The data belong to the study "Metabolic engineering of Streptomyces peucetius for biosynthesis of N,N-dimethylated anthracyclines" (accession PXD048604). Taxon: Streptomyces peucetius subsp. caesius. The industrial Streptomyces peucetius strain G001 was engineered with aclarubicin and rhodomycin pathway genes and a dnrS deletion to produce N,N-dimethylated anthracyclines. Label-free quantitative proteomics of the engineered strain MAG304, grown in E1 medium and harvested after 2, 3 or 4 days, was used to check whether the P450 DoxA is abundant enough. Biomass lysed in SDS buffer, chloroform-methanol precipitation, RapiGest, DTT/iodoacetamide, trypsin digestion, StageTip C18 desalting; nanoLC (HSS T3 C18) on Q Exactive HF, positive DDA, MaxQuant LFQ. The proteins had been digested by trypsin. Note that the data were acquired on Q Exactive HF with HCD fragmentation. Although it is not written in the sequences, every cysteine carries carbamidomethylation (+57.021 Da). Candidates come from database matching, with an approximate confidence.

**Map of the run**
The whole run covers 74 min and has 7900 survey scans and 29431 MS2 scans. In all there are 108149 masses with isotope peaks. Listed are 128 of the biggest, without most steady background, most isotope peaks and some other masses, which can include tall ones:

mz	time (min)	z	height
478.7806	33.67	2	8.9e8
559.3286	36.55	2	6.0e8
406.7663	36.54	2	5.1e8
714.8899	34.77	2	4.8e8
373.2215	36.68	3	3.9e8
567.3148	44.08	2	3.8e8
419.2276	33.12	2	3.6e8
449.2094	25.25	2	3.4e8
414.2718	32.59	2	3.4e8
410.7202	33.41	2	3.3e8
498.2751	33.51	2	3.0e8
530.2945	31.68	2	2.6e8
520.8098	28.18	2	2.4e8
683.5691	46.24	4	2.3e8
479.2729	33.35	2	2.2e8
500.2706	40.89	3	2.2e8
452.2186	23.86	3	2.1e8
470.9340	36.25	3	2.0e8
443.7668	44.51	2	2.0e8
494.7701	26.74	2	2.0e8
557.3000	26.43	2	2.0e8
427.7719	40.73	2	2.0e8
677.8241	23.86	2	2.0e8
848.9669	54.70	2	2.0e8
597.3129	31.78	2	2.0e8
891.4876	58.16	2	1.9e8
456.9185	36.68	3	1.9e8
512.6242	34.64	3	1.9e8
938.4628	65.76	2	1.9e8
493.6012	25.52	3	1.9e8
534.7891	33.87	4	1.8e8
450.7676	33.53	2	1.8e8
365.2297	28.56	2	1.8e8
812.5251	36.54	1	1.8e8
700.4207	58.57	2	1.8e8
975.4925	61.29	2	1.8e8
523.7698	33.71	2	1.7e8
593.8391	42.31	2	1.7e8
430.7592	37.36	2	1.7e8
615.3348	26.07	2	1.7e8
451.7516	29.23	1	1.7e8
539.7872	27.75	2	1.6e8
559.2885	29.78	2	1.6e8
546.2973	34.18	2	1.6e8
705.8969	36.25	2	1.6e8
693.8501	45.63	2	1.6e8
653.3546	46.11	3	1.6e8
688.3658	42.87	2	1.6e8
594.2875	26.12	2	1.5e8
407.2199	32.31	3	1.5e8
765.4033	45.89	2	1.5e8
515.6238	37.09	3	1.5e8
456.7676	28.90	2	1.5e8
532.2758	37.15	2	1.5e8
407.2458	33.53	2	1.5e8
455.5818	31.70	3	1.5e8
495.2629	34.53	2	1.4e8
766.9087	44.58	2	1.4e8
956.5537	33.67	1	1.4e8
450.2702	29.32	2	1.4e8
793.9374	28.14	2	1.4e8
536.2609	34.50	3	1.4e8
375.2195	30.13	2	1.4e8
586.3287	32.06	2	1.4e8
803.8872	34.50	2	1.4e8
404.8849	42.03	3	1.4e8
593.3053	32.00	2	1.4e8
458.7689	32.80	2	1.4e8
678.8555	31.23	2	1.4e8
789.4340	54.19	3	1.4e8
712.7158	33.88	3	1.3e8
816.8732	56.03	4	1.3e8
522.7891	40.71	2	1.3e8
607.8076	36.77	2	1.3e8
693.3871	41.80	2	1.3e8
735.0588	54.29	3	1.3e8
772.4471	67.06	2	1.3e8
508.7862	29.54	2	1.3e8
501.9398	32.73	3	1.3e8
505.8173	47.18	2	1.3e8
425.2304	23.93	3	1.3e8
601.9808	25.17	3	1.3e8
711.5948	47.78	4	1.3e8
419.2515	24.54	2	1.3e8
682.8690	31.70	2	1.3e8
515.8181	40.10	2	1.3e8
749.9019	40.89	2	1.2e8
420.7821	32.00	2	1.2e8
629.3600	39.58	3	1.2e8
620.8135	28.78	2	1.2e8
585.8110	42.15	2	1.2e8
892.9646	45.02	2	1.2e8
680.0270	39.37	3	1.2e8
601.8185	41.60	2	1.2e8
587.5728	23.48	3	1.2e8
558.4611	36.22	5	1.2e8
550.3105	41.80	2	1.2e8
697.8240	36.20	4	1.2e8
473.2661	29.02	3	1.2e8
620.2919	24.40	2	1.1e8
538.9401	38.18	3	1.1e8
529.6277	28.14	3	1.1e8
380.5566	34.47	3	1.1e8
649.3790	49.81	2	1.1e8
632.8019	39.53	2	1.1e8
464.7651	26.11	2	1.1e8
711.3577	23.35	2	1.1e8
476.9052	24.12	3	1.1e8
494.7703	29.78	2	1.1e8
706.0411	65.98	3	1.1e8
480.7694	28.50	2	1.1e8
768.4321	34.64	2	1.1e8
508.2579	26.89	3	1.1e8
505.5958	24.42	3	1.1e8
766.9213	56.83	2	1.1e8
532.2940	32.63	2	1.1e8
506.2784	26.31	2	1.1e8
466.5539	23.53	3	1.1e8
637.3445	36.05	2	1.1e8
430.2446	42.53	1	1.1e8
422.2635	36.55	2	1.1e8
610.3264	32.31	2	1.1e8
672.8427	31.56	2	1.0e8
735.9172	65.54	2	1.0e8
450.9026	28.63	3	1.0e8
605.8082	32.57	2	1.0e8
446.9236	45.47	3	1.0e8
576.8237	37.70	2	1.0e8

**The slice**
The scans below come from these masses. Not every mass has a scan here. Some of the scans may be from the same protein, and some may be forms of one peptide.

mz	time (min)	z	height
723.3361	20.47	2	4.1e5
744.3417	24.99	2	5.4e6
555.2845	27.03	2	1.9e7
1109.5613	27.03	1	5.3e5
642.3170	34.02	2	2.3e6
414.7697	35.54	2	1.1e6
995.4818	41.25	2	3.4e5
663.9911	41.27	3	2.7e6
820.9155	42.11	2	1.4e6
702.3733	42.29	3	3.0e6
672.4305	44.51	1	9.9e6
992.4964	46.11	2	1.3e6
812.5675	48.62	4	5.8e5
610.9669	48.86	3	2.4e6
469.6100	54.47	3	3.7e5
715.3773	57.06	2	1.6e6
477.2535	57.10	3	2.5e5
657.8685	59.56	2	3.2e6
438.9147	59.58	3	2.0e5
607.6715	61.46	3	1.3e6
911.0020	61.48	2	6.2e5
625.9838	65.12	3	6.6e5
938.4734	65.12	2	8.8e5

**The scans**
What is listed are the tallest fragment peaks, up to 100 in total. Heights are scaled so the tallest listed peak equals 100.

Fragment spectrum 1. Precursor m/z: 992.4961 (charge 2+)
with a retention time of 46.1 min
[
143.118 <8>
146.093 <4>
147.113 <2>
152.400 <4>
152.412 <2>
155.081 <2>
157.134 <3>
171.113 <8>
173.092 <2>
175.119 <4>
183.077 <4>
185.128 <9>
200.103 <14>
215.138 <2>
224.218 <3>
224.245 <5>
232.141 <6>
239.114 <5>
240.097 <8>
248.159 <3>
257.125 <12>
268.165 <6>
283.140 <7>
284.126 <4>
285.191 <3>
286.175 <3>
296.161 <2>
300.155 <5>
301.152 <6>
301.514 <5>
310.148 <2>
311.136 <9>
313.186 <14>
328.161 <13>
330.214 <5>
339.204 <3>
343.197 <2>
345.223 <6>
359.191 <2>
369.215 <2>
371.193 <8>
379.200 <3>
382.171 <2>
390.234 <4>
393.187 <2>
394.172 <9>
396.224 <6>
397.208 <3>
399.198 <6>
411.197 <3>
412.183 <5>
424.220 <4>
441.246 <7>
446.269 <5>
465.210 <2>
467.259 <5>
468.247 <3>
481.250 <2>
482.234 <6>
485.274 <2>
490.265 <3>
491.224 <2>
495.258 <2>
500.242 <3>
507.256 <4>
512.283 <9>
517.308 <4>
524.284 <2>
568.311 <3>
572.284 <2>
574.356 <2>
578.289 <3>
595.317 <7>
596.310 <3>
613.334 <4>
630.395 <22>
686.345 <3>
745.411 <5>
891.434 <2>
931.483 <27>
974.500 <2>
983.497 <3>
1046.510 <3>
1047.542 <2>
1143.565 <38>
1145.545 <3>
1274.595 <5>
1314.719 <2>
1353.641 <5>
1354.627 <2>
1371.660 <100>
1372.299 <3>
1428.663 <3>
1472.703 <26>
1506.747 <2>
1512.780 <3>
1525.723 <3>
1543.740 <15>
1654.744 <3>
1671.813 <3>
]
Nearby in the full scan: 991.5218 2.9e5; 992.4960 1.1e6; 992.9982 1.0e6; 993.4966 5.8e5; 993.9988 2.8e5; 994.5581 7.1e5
Matches: {"IAQQATPMPDGEDLATLGR": "99%"}
Peak identities: 143.118 = int. LG-CO | 155.081 = int. AT-H2O | 157.134 = a2+ | 171.113 = int. LG | 173.092 = int. AT | 175.119 = y1+ | 185.128 = b2+ | 200.103 = int. AQ | 215.138 = int. TL | 232.141 = y2+ | 257.125 = int. QQ | 268.165 = int. LAT-H2O | 283.140 = int. QAT-H2O | 285.191 = a3+ | 286.175 = int. LAT | 296.161 = b3-NH3+ | 300.155 = int. DLA | 301.152 = int. QAT | 313.186 = b3+ | 328.161 = int. AQQ | 343.197 = int. ATLG | 345.223 = y3+ | 399.198 = int. AQQA | 424.220 = b4-NH3+ | 441.246 = b4+ | 446.269 = y4+ | 495.258 = b5-NH3+ | 512.283 = b5+ | 517.308 = y5+ | 572.284 = y11++ | 595.317 = b6-H2O+ | 596.310 = b6-NH3+ | 613.334 = b6+ | 630.395 = y6+ | 745.411 = y7+ | 891.434 = y17-H2O++ | 931.483 = y9+ | 983.497 = p-H2O++ | 1046.510 = y10+ | 1143.565 = y11+ | 1274.595 = y12+ | 1353.641 = y13-H2O+ | 1354.627 = y13-NH3+ | 1371.660 = y13+ | 1472.703 = y14+ | 1525.723 = y15-H2O+ | 1543.740 = y15+ | 1671.813 = y16+

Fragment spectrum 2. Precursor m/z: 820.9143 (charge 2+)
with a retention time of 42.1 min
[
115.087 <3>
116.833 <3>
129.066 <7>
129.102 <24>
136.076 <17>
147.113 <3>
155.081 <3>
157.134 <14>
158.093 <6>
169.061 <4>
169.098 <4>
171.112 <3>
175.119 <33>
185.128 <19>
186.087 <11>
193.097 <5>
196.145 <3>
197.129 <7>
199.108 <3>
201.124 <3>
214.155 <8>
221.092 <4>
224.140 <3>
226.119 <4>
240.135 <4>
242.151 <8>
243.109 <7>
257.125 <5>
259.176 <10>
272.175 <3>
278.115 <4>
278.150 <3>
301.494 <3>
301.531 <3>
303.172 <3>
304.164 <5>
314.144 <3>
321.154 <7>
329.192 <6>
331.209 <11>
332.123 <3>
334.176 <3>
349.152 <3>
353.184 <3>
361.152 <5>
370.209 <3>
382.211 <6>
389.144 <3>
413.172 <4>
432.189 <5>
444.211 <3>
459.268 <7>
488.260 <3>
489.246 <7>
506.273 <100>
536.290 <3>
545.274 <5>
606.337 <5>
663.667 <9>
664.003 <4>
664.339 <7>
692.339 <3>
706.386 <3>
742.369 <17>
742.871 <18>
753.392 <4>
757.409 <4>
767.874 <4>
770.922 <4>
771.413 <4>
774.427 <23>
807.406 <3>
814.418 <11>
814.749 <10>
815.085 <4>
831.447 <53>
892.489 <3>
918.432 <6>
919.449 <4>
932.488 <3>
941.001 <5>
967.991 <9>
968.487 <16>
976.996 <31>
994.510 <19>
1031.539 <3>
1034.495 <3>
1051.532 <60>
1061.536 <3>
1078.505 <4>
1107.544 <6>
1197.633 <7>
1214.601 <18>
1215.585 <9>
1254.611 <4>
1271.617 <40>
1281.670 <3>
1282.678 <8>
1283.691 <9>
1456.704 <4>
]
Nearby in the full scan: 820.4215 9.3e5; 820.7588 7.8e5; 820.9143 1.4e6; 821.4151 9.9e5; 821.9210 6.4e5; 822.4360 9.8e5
Matches: {"LAGQGYGYGPAFQGVR": "99%"}
Peak identities: 129.066 = int. AG | 136.076 = imm Y | 155.081 = int. GP | 157.134 = a2+ | 158.093 = y1-NH3+ | 169.098 = int. PA | 175.119 = y1+ | 185.128 = b2+ | 186.087 = int. GQ | 193.097 = int. GY-CO | 214.155 = a3+ | 221.092 = int. GY | 224.140 = b3-H2O+ | 226.119 = int. GPA | 242.151 = b3+ | 243.109 = int. GQG | 257.125 = int. AGQ | 278.115 = int. GYG | 314.144 = int. AGQG | 331.209 = y3+ | 349.152 = int. QGY | 353.184 = b4-NH3+ | 370.209 = b4+ | 459.268 = y4+ | 489.246 = y9-NH3++ | 606.337 = y5+ | 774.427 = y7+ | 814.418 = y8-NH3+ | 831.447 = y8+ | 994.510 = y9+ | 1051.532 = y10+ | 1214.601 = y11+ | 1271.617 = y12+ | 1456.704 = y14+

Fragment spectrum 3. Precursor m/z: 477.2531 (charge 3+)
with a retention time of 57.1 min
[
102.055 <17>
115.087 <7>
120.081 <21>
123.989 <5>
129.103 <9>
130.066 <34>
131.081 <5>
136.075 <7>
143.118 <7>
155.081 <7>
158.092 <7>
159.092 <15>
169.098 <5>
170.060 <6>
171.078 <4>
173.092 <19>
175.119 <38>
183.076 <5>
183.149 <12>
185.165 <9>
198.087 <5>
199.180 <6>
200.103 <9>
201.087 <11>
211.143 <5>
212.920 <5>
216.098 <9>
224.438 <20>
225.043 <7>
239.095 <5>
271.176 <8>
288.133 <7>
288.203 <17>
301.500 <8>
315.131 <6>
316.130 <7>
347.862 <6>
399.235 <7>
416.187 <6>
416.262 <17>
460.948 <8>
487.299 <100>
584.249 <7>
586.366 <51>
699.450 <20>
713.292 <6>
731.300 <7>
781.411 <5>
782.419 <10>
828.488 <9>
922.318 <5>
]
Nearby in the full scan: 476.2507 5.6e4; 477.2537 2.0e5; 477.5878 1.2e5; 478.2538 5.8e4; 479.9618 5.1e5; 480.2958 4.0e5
Matches: {"AENTWELVAQLR": "99%"}
Peak identities: 102.055 = imm E | 158.092 = y1-NH3+ | 159.092 = imm W | 173.092 = a2+ | 175.119 = y1+ | 183.076 = b2-H2O+ | 198.087 = int. NT-H2O | 200.103 = int. AQ | 201.087 = b2+ | 216.098 = int. NT | 271.176 = y2-NH3+ | 288.133 = int. TW | 288.203 = y2+ | 315.131 = b3+ | 316.130 = int. WE | 399.235 = y3-NH3+ | 416.262 = y3+ | 487.299 = y4+ | 584.249 = b5-H2O+ | 586.366 = y5+ | 699.450 = y6+ | 713.292 = b6-H2O+ | 731.300 = b6+ | 828.488 = y7+

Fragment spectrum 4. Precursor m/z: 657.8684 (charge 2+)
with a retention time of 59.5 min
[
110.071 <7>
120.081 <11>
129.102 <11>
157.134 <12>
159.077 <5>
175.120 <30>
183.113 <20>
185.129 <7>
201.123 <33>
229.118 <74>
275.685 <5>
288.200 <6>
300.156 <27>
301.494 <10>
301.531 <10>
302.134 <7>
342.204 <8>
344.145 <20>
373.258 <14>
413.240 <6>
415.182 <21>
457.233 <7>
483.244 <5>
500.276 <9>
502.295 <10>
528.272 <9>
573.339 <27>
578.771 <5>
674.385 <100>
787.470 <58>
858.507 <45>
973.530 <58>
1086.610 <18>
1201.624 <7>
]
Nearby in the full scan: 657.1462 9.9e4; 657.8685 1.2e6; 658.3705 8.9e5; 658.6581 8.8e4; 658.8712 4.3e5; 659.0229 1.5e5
Matches: {"LDLDAITAEVVR": "99%"}
Peak identities: 157.134 = int. AI-CO | 175.120 = y1+ | 185.129 = int. AI | 201.123 = a2+ | 229.118 = b2+ | 300.156 = int. LDA | 302.134 = int. TAE | 342.204 = b3+ | 344.145 = int. DLD | 373.258 = y3+ | 413.240 = int. LDAI | 415.182 = int. DLDA | 457.233 = b4+ | 500.276 = a5+ | 502.295 = y4+ | 528.272 = b5+ | 573.339 = y5+ | 674.385 = y6+ | 787.470 = y7+ | 858.507 = y8+ | 973.530 = y9+ | 1086.610 = y10+

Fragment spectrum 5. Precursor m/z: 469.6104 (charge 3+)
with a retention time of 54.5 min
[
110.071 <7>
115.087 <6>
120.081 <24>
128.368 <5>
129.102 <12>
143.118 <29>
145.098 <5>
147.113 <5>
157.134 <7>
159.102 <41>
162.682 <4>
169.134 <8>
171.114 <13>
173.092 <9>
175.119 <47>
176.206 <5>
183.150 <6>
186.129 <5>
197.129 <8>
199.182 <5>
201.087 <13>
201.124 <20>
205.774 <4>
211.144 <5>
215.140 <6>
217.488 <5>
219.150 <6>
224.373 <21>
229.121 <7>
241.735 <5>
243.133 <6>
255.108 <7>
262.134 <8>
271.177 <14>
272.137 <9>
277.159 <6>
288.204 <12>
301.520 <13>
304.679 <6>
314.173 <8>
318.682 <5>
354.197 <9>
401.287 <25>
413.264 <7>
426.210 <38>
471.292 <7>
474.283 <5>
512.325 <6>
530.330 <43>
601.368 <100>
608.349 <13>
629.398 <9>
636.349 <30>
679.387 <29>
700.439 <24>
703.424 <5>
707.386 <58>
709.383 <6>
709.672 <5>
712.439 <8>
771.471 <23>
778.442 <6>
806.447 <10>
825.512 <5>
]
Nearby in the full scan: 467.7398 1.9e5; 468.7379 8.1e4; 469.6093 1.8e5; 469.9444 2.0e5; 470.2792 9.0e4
Matches: {"DRPGPLAVAELIR": "99%"}
Peak identities: 143.118 = int. AV-CO | 171.114 = int. AV | 173.092 = int. AE-CO | 175.119 = y1+ | 183.150 = int. PL-CO | 201.087 = int. AE | 211.144 = int. PL | 215.140 = int. EL-CO | 243.133 = int. EL | 255.108 = b2-NH3+ | 262.134 = b5++ | 271.177 = y2-NH3+ | 272.137 = b2+ | 288.204 = y2+ | 314.173 = int. AEL | 318.682 = b6++ | 354.197 = b7++ | 401.287 = y3+ | 426.210 = b4+ | 512.325 = y4-H2O+ | 530.330 = y4+ | 601.368 = y5+ | 608.349 = b12-NH3++ | 636.349 = b6+ | 679.387 = a7+ | 700.439 = y6+ | 707.386 = b7+ | 771.471 = y7+ | 806.447 = b8+

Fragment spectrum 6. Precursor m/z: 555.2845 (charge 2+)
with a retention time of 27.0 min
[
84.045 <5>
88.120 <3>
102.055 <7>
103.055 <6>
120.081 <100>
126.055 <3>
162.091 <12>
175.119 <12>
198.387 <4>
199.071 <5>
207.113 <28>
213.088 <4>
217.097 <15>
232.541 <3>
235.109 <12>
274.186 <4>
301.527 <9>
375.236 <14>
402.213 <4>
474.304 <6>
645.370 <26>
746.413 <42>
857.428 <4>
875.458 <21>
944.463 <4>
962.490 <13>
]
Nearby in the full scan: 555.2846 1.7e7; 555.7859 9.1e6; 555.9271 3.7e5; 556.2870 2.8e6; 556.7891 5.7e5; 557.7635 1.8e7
Matches: {"FSETGNVTVR": "99%"}
Peak identities: 84.045 = imm E-H2O | 102.055 = imm E | 120.081 = imm F | 175.119 = y1+ | 207.113 = a2+ | 217.097 = b2-H2O+ | 235.109 = b2+ | 274.186 = y2+ | 375.236 = y3+ | 474.304 = y4+ | 645.370 = y6+ | 746.413 = y7+ | 875.458 = y8+ | 962.490 = y9+

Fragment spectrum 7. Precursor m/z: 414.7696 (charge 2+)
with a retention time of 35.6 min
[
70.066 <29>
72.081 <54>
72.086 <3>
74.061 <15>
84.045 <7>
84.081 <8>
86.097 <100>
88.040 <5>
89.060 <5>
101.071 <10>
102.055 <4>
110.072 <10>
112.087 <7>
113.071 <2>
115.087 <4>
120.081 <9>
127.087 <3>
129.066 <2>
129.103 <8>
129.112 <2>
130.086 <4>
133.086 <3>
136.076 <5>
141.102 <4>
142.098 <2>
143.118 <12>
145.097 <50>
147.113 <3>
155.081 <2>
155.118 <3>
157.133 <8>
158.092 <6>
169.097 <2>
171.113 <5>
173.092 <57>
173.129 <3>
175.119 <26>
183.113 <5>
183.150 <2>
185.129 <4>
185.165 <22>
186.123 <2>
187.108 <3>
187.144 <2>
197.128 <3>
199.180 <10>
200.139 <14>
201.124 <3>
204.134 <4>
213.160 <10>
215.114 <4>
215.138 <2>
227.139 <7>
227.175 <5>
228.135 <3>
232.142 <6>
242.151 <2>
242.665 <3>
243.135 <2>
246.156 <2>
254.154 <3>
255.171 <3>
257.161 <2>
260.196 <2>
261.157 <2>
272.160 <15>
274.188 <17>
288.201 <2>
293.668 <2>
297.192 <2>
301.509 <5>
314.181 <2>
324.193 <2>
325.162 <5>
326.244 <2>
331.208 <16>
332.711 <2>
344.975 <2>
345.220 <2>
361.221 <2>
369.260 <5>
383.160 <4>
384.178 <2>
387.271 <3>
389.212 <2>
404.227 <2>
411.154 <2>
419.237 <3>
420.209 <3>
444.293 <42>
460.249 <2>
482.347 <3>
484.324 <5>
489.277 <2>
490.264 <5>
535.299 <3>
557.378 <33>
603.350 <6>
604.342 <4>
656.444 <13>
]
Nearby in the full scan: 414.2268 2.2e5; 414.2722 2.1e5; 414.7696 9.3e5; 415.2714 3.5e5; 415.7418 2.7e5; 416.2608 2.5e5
Matches: {"TAVILVGR": "99%"}
Peak identities: 72.081 = imm V | 74.061 = a1+ | 86.097 = imm L/I | 112.087 = imm R-NH3 | 129.112 = imm R | 143.118 = int. AV-CO | 145.097 = a2+ | 155.081 = b2-H2O+ | 158.092 = y1-NH3+ | 171.113 = int. AV | 173.092 = b2+ | 175.119 = y1+ | 185.165 = int. VI-CO | 199.180 = int. IL-CO | 213.160 = int. VI | 215.114 = y2-NH3+ | 227.175 = int. IL | 232.142 = y2+ | 254.154 = b3-H2O+ | 272.160 = b3+ | 314.181 = y3-NH3+ | 326.244 = int. VIL | 331.208 = y3+ | 444.293 = y4+ | 557.378 = y5+ | 656.444 = y6+

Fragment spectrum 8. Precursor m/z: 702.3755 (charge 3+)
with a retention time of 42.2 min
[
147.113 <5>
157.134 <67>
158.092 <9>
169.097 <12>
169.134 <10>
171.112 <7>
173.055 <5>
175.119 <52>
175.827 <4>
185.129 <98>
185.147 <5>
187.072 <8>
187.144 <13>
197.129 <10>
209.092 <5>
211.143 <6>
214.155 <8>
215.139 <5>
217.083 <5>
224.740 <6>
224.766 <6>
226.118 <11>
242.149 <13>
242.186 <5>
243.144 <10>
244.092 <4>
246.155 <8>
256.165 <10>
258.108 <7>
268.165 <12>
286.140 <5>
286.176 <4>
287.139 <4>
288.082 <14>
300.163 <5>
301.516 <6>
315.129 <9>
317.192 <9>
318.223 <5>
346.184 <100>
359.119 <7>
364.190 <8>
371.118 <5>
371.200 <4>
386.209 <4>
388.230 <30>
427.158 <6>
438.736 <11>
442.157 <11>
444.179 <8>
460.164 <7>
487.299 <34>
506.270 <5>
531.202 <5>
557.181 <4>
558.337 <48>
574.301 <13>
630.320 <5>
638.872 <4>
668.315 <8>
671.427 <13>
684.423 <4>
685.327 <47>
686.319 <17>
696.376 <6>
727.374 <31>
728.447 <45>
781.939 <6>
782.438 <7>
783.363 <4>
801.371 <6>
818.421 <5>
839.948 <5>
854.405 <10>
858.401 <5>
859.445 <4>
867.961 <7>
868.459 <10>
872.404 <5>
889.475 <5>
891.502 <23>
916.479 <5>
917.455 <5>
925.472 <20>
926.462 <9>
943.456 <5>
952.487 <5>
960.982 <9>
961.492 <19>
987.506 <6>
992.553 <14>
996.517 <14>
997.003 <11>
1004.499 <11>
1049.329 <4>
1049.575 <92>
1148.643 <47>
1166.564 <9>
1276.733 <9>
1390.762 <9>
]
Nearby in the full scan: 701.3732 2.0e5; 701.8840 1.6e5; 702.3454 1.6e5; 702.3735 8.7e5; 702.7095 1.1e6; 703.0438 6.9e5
Matches: {"IAAN(deam)GDTANKVGTYGLAVAAAR": "80%", "IAANGDTAN(deam)KVGTYGLAVAAAR": "15%"}
Peak identities, assuming the first: 157.134 = a2+ | 158.092 = y1-NH3+ | 171.112 = int. GL | 173.055 = int. N(deam)G | 175.119 = y1+ | 185.129 = b2+ | 187.072 = int. AN(deam) | 217.083 = int. DT | 242.149 = int. GLA | 243.144 = int. NK | 244.092 = int. AN(deam)G | 246.155 = y2+ | 256.165 = b3+ | 258.108 = int. AAN(deam) | 288.082 = int. N(deam)GD | 300.163 = y3-NH3+ | 315.129 = int. AAN(deam)G | 317.192 = y3+ | 359.119 = int. AN(deam)GD | 371.200 = b4+ | 388.230 = y4+ | 487.299 = y5+ | 558.337 = y6+ | 638.872 = y13++ | 671.427 = y7+ | 696.376 = p-H2O+++ | 728.447 = y8+ | 781.939 = y16++ | 782.438 = y16++ 13C | 859.445 = b18++ | 867.961 = y18++ | 868.459 = y18++ 13C | 891.502 = y9+ | 916.479 = y19-H2O++ | 925.472 = y19++ | 952.487 = y20-NH3++ | 960.982 = y20++ | 961.492 = y20++ 13C | 987.506 = y21-H2O++ | 992.553 = y10+ | 996.517 = y21++ | 1049.575 = y11+ | 1148.643 = y12+ | 1276.733 = y13+ | 1390.762 = y14+

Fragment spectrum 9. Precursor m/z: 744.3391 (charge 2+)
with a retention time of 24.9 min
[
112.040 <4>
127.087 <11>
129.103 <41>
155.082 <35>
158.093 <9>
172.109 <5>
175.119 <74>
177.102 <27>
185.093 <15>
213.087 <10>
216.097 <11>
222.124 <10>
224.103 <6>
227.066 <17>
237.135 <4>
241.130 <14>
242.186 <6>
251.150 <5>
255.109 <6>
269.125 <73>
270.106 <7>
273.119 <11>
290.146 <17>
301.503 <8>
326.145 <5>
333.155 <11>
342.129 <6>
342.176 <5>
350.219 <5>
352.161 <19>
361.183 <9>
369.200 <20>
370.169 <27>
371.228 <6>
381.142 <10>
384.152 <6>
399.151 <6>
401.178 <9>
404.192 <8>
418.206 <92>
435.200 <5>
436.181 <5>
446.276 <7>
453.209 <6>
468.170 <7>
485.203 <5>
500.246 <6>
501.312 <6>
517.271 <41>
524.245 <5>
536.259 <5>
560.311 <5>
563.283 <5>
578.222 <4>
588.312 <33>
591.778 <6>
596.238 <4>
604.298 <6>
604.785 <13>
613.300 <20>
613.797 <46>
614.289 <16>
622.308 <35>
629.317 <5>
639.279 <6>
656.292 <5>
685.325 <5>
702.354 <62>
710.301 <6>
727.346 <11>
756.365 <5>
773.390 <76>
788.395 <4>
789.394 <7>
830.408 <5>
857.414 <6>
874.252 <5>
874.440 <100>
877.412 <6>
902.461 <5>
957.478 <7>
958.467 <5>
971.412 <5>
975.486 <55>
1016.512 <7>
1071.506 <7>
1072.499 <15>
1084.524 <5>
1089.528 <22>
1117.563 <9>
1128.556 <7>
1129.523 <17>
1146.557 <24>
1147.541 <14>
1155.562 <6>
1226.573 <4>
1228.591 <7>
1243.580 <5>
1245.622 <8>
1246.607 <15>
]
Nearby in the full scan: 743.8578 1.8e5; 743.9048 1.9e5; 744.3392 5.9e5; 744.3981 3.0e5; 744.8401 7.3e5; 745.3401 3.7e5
Matches: {"(ac)-SDPGNTTANAVGADR": "99%"}
Peak identities: 127.087 = int. PG-CO | 155.082 = int. PG | 158.093 = y1-NH3+ | 175.119 = y1+ | 185.093 = int. DP-CO | 213.087 = int. DP | 216.097 = int. NT | 227.066 = b2-H2O+ | 269.125 = int. PGN | 273.119 = y2-NH3+ | 290.146 = y2+ | 342.129 = b3+ | 342.176 = int. NAVG | 361.183 = y3+ | 381.142 = b4-H2O+ | 384.152 = int. DPGN | 399.151 = b4+ | 401.178 = y4-NH3+ | 418.206 = y4+ | 500.246 = y5-NH3+ | 517.271 = y5+ | 536.259 = y11-H2O++ | 588.312 = y6+ | 596.238 = b6-H2O+ | 613.300 = y13-H2O++ | 613.797 = y13-NH3++ | 622.308 = y13++ | 685.325 = y7-NH3+ | 702.354 = y7+ | 756.365 = y8-NH3+ | 773.390 = y8+ | 857.414 = y9-NH3+ | 874.440 = y9+ | 957.478 = y10-H2O+ | 958.467 = y10-NH3+ | 971.412 = b10+ | 975.486 = y10+ | 1071.506 = y11-H2O+ | 1072.499 = y11-NH3+ | 1089.528 = y11+ | 1129.523 = y12-NH3+ | 1146.557 = y12+ | 1226.573 = y13-NH3+

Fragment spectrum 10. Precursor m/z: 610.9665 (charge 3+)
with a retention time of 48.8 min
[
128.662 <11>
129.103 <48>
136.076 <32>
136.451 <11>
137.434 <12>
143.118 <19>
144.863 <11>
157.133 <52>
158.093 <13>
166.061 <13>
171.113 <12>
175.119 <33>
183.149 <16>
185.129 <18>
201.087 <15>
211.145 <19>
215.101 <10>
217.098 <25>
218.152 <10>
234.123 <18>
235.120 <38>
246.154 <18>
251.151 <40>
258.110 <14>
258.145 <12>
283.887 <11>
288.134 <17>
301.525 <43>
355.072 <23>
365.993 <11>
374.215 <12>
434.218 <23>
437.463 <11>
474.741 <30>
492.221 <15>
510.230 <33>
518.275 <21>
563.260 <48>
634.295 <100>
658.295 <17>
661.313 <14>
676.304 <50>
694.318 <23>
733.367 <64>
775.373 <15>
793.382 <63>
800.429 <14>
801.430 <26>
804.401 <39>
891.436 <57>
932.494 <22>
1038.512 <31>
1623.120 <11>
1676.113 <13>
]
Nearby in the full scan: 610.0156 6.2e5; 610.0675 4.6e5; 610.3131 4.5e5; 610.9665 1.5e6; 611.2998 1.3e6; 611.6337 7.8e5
Matches: {"LHSGDPSVFSAVAEQMR": "99%"}
Peak identities: 143.118 = int. AV-CO | 158.093 = y1-NH3+ | 171.113 = int. AV | 175.119 = y1+ | 201.087 = int. AE | 251.151 = b2+ | 258.110 = int. EQ | 258.145 = int. SAV | 434.218 = y3+ | 492.221 = b5-H2O+ | 510.230 = b5+ | 563.260 = y4+ | 634.295 = y5+ | 676.304 = b7-H2O+ | 694.318 = b7+ | 733.367 = y6+ | 775.373 = b8-H2O+ | 793.382 = b8+ | 804.401 = y7+ | 891.436 = y8+ | 1038.512 = y9+

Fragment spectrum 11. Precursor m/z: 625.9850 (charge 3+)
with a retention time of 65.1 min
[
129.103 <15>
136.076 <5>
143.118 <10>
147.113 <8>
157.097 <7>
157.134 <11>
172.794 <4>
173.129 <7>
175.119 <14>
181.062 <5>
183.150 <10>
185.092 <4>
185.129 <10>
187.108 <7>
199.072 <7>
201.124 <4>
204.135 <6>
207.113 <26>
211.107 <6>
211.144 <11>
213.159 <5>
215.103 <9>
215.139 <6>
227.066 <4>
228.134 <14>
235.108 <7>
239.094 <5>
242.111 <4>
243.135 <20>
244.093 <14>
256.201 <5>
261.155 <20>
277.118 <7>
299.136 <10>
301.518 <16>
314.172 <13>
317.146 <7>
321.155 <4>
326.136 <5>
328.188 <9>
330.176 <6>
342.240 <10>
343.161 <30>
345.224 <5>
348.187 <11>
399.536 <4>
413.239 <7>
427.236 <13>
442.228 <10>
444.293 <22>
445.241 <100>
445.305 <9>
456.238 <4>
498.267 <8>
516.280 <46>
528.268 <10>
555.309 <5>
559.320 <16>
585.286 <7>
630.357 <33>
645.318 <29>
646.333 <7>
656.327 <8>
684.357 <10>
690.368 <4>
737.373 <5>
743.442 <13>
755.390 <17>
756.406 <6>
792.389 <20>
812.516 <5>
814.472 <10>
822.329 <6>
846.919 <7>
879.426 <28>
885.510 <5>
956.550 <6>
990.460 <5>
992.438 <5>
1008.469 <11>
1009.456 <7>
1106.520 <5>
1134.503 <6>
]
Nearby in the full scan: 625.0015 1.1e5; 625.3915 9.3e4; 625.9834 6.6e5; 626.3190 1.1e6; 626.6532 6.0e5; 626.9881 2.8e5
Matches: {"VQDVLEALESFEAPSGGK": "99%"}
Peak identities: 129.103 = y1-H2O+ | 147.113 = y1+ | 157.097 = int. PS-CO | 157.134 = int. AL-CO | 185.092 = int. PS | 185.129 = int. AL | 187.108 = y2-NH3+ | 204.135 = y2+ | 207.113 = int. SF-CO | 211.107 = b2-NH3+ | 213.159 = int. VL | 215.103 = int. DV | 215.139 = int. LE-CO | 228.134 = b2+ | 235.108 = int. SF | 242.111 = int. PSG | 243.135 = int. LE | 244.093 = int. QD | 261.155 = y3+ | 277.118 = int. FE | 299.136 = int. PSGG | 314.172 = int. LEA | 326.136 = b3-NH3+ | 328.188 = int. DVL | 330.176 = y4-H2O+ | 343.161 = b3+ | 348.187 = y4+ | 413.239 = int. VLEA | 427.236 = y5-H2O+ | 442.228 = b4+ | 445.241 = y5+ | 498.267 = y6-H2O+ | 516.280 = y6+ | 555.309 = b5+ | 645.318 = y7+ | 684.357 = b6+ | 737.373 = b7-H2O+ | 755.390 = b7+ | 792.389 = y8+ | 879.426 = y9+ | 990.460 = y10-H2O+ | 1008.469 = y10+

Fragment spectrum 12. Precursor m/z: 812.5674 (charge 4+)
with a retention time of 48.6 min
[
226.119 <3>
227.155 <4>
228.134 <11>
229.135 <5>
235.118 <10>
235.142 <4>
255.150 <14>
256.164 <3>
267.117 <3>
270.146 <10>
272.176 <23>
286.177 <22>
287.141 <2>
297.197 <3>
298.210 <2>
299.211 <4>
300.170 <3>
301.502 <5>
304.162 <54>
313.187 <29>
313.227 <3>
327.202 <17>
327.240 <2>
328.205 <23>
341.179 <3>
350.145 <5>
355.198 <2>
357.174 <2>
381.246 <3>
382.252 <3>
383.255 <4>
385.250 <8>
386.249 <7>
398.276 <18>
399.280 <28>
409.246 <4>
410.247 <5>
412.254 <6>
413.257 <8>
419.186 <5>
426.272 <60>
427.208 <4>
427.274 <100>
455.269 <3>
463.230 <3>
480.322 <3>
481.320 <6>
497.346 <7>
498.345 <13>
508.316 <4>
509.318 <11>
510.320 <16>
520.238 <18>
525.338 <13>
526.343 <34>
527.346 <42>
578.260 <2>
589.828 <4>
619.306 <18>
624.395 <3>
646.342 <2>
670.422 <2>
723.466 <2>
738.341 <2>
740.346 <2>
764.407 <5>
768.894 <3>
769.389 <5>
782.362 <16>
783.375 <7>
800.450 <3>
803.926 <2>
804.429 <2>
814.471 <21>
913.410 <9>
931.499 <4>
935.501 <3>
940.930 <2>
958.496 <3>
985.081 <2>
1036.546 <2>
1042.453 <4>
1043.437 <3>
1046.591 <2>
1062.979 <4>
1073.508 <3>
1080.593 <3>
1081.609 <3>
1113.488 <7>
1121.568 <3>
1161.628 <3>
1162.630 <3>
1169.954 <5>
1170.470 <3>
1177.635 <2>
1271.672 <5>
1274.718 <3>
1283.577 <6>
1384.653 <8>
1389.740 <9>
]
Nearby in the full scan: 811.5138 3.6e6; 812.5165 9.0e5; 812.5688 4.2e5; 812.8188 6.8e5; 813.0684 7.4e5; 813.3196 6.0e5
Matches: no peptide assigned

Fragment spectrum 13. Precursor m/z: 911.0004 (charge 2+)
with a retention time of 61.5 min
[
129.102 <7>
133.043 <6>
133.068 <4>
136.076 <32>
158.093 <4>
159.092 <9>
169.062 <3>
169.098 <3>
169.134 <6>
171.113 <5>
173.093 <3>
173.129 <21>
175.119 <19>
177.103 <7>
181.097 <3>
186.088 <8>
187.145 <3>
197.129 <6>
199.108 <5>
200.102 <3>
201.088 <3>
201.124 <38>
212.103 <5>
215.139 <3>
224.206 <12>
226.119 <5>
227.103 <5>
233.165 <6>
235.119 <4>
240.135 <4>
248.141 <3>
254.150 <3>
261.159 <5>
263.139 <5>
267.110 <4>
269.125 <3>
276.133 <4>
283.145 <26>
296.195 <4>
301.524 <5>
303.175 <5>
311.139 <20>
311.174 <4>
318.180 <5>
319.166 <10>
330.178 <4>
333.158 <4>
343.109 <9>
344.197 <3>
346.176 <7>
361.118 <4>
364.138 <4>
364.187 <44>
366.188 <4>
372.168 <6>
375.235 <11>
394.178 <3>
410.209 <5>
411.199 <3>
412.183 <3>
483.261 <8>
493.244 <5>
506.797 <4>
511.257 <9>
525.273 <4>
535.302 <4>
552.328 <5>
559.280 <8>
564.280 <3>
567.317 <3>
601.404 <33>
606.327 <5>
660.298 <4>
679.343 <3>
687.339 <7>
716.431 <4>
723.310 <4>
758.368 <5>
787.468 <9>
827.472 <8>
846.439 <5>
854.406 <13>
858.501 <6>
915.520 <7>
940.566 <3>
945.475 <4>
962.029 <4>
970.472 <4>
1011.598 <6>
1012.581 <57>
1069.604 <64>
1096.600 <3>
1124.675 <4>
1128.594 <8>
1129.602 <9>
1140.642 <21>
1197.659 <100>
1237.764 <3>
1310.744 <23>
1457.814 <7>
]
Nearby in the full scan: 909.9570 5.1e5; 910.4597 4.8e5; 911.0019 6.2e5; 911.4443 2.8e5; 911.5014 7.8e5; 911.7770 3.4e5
Matches: {"TVYFIGAGPGAADLITVR": "99%"}
Peak identities: 136.076 = imm Y | 158.093 = y1-NH3+ | 171.113 = int. IG | 173.129 = a2+ | 175.119 = y1+ | 186.088 = int. GAG | 187.145 = int. IT-CO | 197.129 = int. IT-H2O | 200.102 = int. GAA | 201.124 = b2+ | 212.103 = int. GPG | 215.139 = int. IT | 226.119 = int. AGP | 233.165 = int. FI-CO | 261.159 = int. FI | 263.139 = int. VY | 283.145 = int. YF-CO | 311.139 = int. YF | 318.180 = int. FIG | 346.176 = b3-H2O+ | 364.187 = b3+ | 375.235 = y3+ | 410.209 = int. VYF | 412.183 = int. PGAAD | 483.261 = a4+ | 493.244 = b4-H2O+ | 506.797 = y10++ | 511.257 = b4+ | 535.302 = y11++ | 601.404 = y5+ | 606.327 = b5-H2O+ | 716.431 = y6+ | 787.468 = y7+ | 858.501 = y8+ | 915.520 = y9+ | 1012.581 = y10+ | 1069.604 = y11+ | 1140.642 = y12+ | 1197.659 = y13+ | 1310.744 = y14+ | 1457.814 = y15+

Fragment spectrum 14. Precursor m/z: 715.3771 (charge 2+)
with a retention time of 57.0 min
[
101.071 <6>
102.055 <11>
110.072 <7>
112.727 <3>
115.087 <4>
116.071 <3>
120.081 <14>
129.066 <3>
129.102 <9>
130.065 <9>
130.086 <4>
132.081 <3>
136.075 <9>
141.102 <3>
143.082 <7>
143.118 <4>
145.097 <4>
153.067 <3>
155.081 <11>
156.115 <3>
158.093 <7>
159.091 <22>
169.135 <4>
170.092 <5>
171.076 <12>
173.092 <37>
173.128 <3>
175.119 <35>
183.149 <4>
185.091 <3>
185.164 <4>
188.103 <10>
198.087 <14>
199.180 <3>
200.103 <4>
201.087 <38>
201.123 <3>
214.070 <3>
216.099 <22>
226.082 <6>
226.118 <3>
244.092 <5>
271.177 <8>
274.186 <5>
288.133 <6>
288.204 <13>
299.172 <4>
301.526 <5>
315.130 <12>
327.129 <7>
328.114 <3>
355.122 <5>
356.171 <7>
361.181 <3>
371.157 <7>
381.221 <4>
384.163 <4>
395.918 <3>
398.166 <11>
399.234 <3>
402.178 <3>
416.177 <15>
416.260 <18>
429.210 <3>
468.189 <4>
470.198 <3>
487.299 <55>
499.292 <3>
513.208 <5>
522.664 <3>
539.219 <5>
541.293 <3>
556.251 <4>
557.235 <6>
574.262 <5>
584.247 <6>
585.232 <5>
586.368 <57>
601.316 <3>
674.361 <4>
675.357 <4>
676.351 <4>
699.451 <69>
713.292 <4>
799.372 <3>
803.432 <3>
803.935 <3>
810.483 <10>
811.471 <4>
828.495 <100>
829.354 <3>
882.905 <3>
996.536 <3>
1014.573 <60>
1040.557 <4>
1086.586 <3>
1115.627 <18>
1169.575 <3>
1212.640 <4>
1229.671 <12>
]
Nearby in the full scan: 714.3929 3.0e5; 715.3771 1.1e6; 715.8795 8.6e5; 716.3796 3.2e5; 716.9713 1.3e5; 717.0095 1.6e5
Same neutral mass as scan 3, in a different charge state and at about the same time. The peaks in common include that scan's b3+, y1+, y2+, y3+, y4+, y5+, y6+ and y7+.
Matches: {"AENTWELVAQLR": "99%"}
Peak identities: 101.071 = imm Q | 102.055 = imm E | 158.093 = y1-NH3+ | 159.091 = imm W | 173.092 = a2+ | 175.119 = y1+ | 188.103 = int. NT-CO | 198.087 = int. NT-H2O | 200.103 = int. AQ | 201.087 = b2+ | 216.099 = int. NT | 226.082 = int. EN-H2O | 244.092 = int. EN | 271.177 = y2-NH3+ | 288.133 = int. TW | 288.204 = y2+ | 299.172 = int. VAQ | 315.130 = b3+ | 398.166 = b4-H2O+ | 399.234 = y3-NH3+ | 402.178 = int. NTW | 416.177 = b4+ | 416.260 = y3+ | 487.299 = y4+ | 584.247 = b5-H2O+ | 585.232 = b5-NH3+ | 586.368 = y5+ | 699.451 = y6+ | 713.292 = b6-H2O+ | 810.483 = y7-H2O+ | 811.471 = y7-NH3+ | 828.495 = y7+ | 1014.573 = y8+ | 1115.627 = y9+ | 1212.640 = y10-NH3+ | 1229.671 = y10+

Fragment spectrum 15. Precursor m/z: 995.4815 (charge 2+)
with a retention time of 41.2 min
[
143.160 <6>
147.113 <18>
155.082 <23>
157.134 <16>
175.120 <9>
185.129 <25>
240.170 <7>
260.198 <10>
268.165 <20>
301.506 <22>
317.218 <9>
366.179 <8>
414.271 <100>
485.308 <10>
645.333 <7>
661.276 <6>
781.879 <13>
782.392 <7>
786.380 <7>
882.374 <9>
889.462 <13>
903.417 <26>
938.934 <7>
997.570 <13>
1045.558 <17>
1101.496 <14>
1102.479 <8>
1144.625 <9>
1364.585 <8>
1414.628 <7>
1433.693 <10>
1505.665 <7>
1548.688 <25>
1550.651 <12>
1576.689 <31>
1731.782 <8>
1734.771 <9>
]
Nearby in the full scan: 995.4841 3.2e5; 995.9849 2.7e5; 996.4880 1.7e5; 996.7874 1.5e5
Matches: {"IAAGDECEVRPFCAPGLK": "99%"}
Peak identities: 147.113 = y1+ | 155.082 = int. PG | 157.134 = a2+ | 185.129 = b2+ | 260.198 = y2+ | 268.165 = int. PGL | 317.218 = y3+ | 414.271 = y4+ | 485.308 = y5+ | 645.333 = y6+ | 781.879 = y13++ | 889.462 = y8+ | 903.417 = y16++ | 938.934 = y17++ | 1045.558 = y9+ | 1101.496 = b10+ | 1144.625 = y10+ | 1433.693 = y12+ | 1505.665 = b13+ | 1548.688 = a14+ | 1576.689 = b14+ | 1734.771 = y15+

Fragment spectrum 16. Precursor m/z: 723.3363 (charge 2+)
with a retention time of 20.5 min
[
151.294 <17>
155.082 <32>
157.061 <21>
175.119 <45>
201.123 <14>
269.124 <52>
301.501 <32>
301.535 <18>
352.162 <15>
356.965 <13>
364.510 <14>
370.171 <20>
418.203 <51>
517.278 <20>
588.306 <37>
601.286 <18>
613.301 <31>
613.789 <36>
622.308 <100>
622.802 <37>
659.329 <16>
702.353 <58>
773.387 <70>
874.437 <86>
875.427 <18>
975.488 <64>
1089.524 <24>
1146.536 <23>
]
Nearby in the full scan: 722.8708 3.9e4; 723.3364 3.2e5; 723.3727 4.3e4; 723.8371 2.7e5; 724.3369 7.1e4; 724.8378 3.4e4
Relative to scan 9, the neutral mass is about 42.01 Da lighter. Shared peaks include scan 9's y6+, y7+, y8+, y9+, y10+, y11+, y12+ and y13++.
Matches: {"SDPGNTTANAVGADR": "99%"}
Peak identities: 155.082 = int. PG | 175.119 = y1+ | 269.124 = int. PGN | 370.171 = int. PGNT | 418.203 = y4+ | 517.278 = y5+ | 588.306 = y6+ | 613.301 = y13-H2O++ | 613.789 = y13-NH3++ | 622.308 = y13++ | 702.353 = y7+ | 773.387 = y8+ | 874.437 = y9+ | 975.488 = y10+ | 1089.524 = y11+ | 1146.536 = y12+

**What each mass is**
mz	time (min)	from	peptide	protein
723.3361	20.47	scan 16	SDPGNTTANAVGADR	-
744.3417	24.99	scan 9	(ac)-SDPGNTTANAVGADR	-
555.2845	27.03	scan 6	FSETGNVTVR	-
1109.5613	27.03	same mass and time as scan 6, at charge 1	FSETGNVTVR	-
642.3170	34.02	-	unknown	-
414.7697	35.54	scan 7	TAVILVGR	cobM
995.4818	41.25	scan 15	IAAGDECEVRPFCAPGLK	ABC transporter substrate-binding protein (A0ABY6IBM7)
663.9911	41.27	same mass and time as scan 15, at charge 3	IAAGDECEVRPFCAPGLK	ABC transporter substrate-binding protein (A0ABY6IBM7)
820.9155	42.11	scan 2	LAGQGYGYGPAFQGVR	-
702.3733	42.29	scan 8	IAAN(deam)GDTANKVGTYGLAVAAAR (site uncertain)	-
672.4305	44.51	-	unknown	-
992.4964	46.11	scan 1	IAQQATPMPDGEDLATLGR	cobM
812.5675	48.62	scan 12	unknown	-
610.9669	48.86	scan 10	LHSGDPSVFSAVAEQMR	cobM
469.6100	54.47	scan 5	DRPGPLAVAELIR	-
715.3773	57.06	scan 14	AENTWELVAQLR	-
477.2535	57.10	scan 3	AENTWELVAQLR	-
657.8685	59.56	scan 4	LDLDAITAEVVR	cobM
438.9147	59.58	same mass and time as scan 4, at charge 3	LDLDAITAEVVR	cobM
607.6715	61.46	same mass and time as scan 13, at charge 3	TVYFIGAGPGAADLITVR	cobM
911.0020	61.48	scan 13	TVYFIGAGPGAADLITVR	cobM
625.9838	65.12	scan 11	VQDVLEALESFEAPSGGK	-
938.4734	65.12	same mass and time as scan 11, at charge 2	VQDVLEALESFEAPSGGK	-

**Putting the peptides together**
- Scans 1, 4, 7, 10 and 13: 5 peptides of Precorrin-4 C(11)-methyltransferase (cobM, A0ABY6I4G3). These scans cover residues 2-19, 57-68, 79-95, 138-156 and 220-227 of its 250 residues.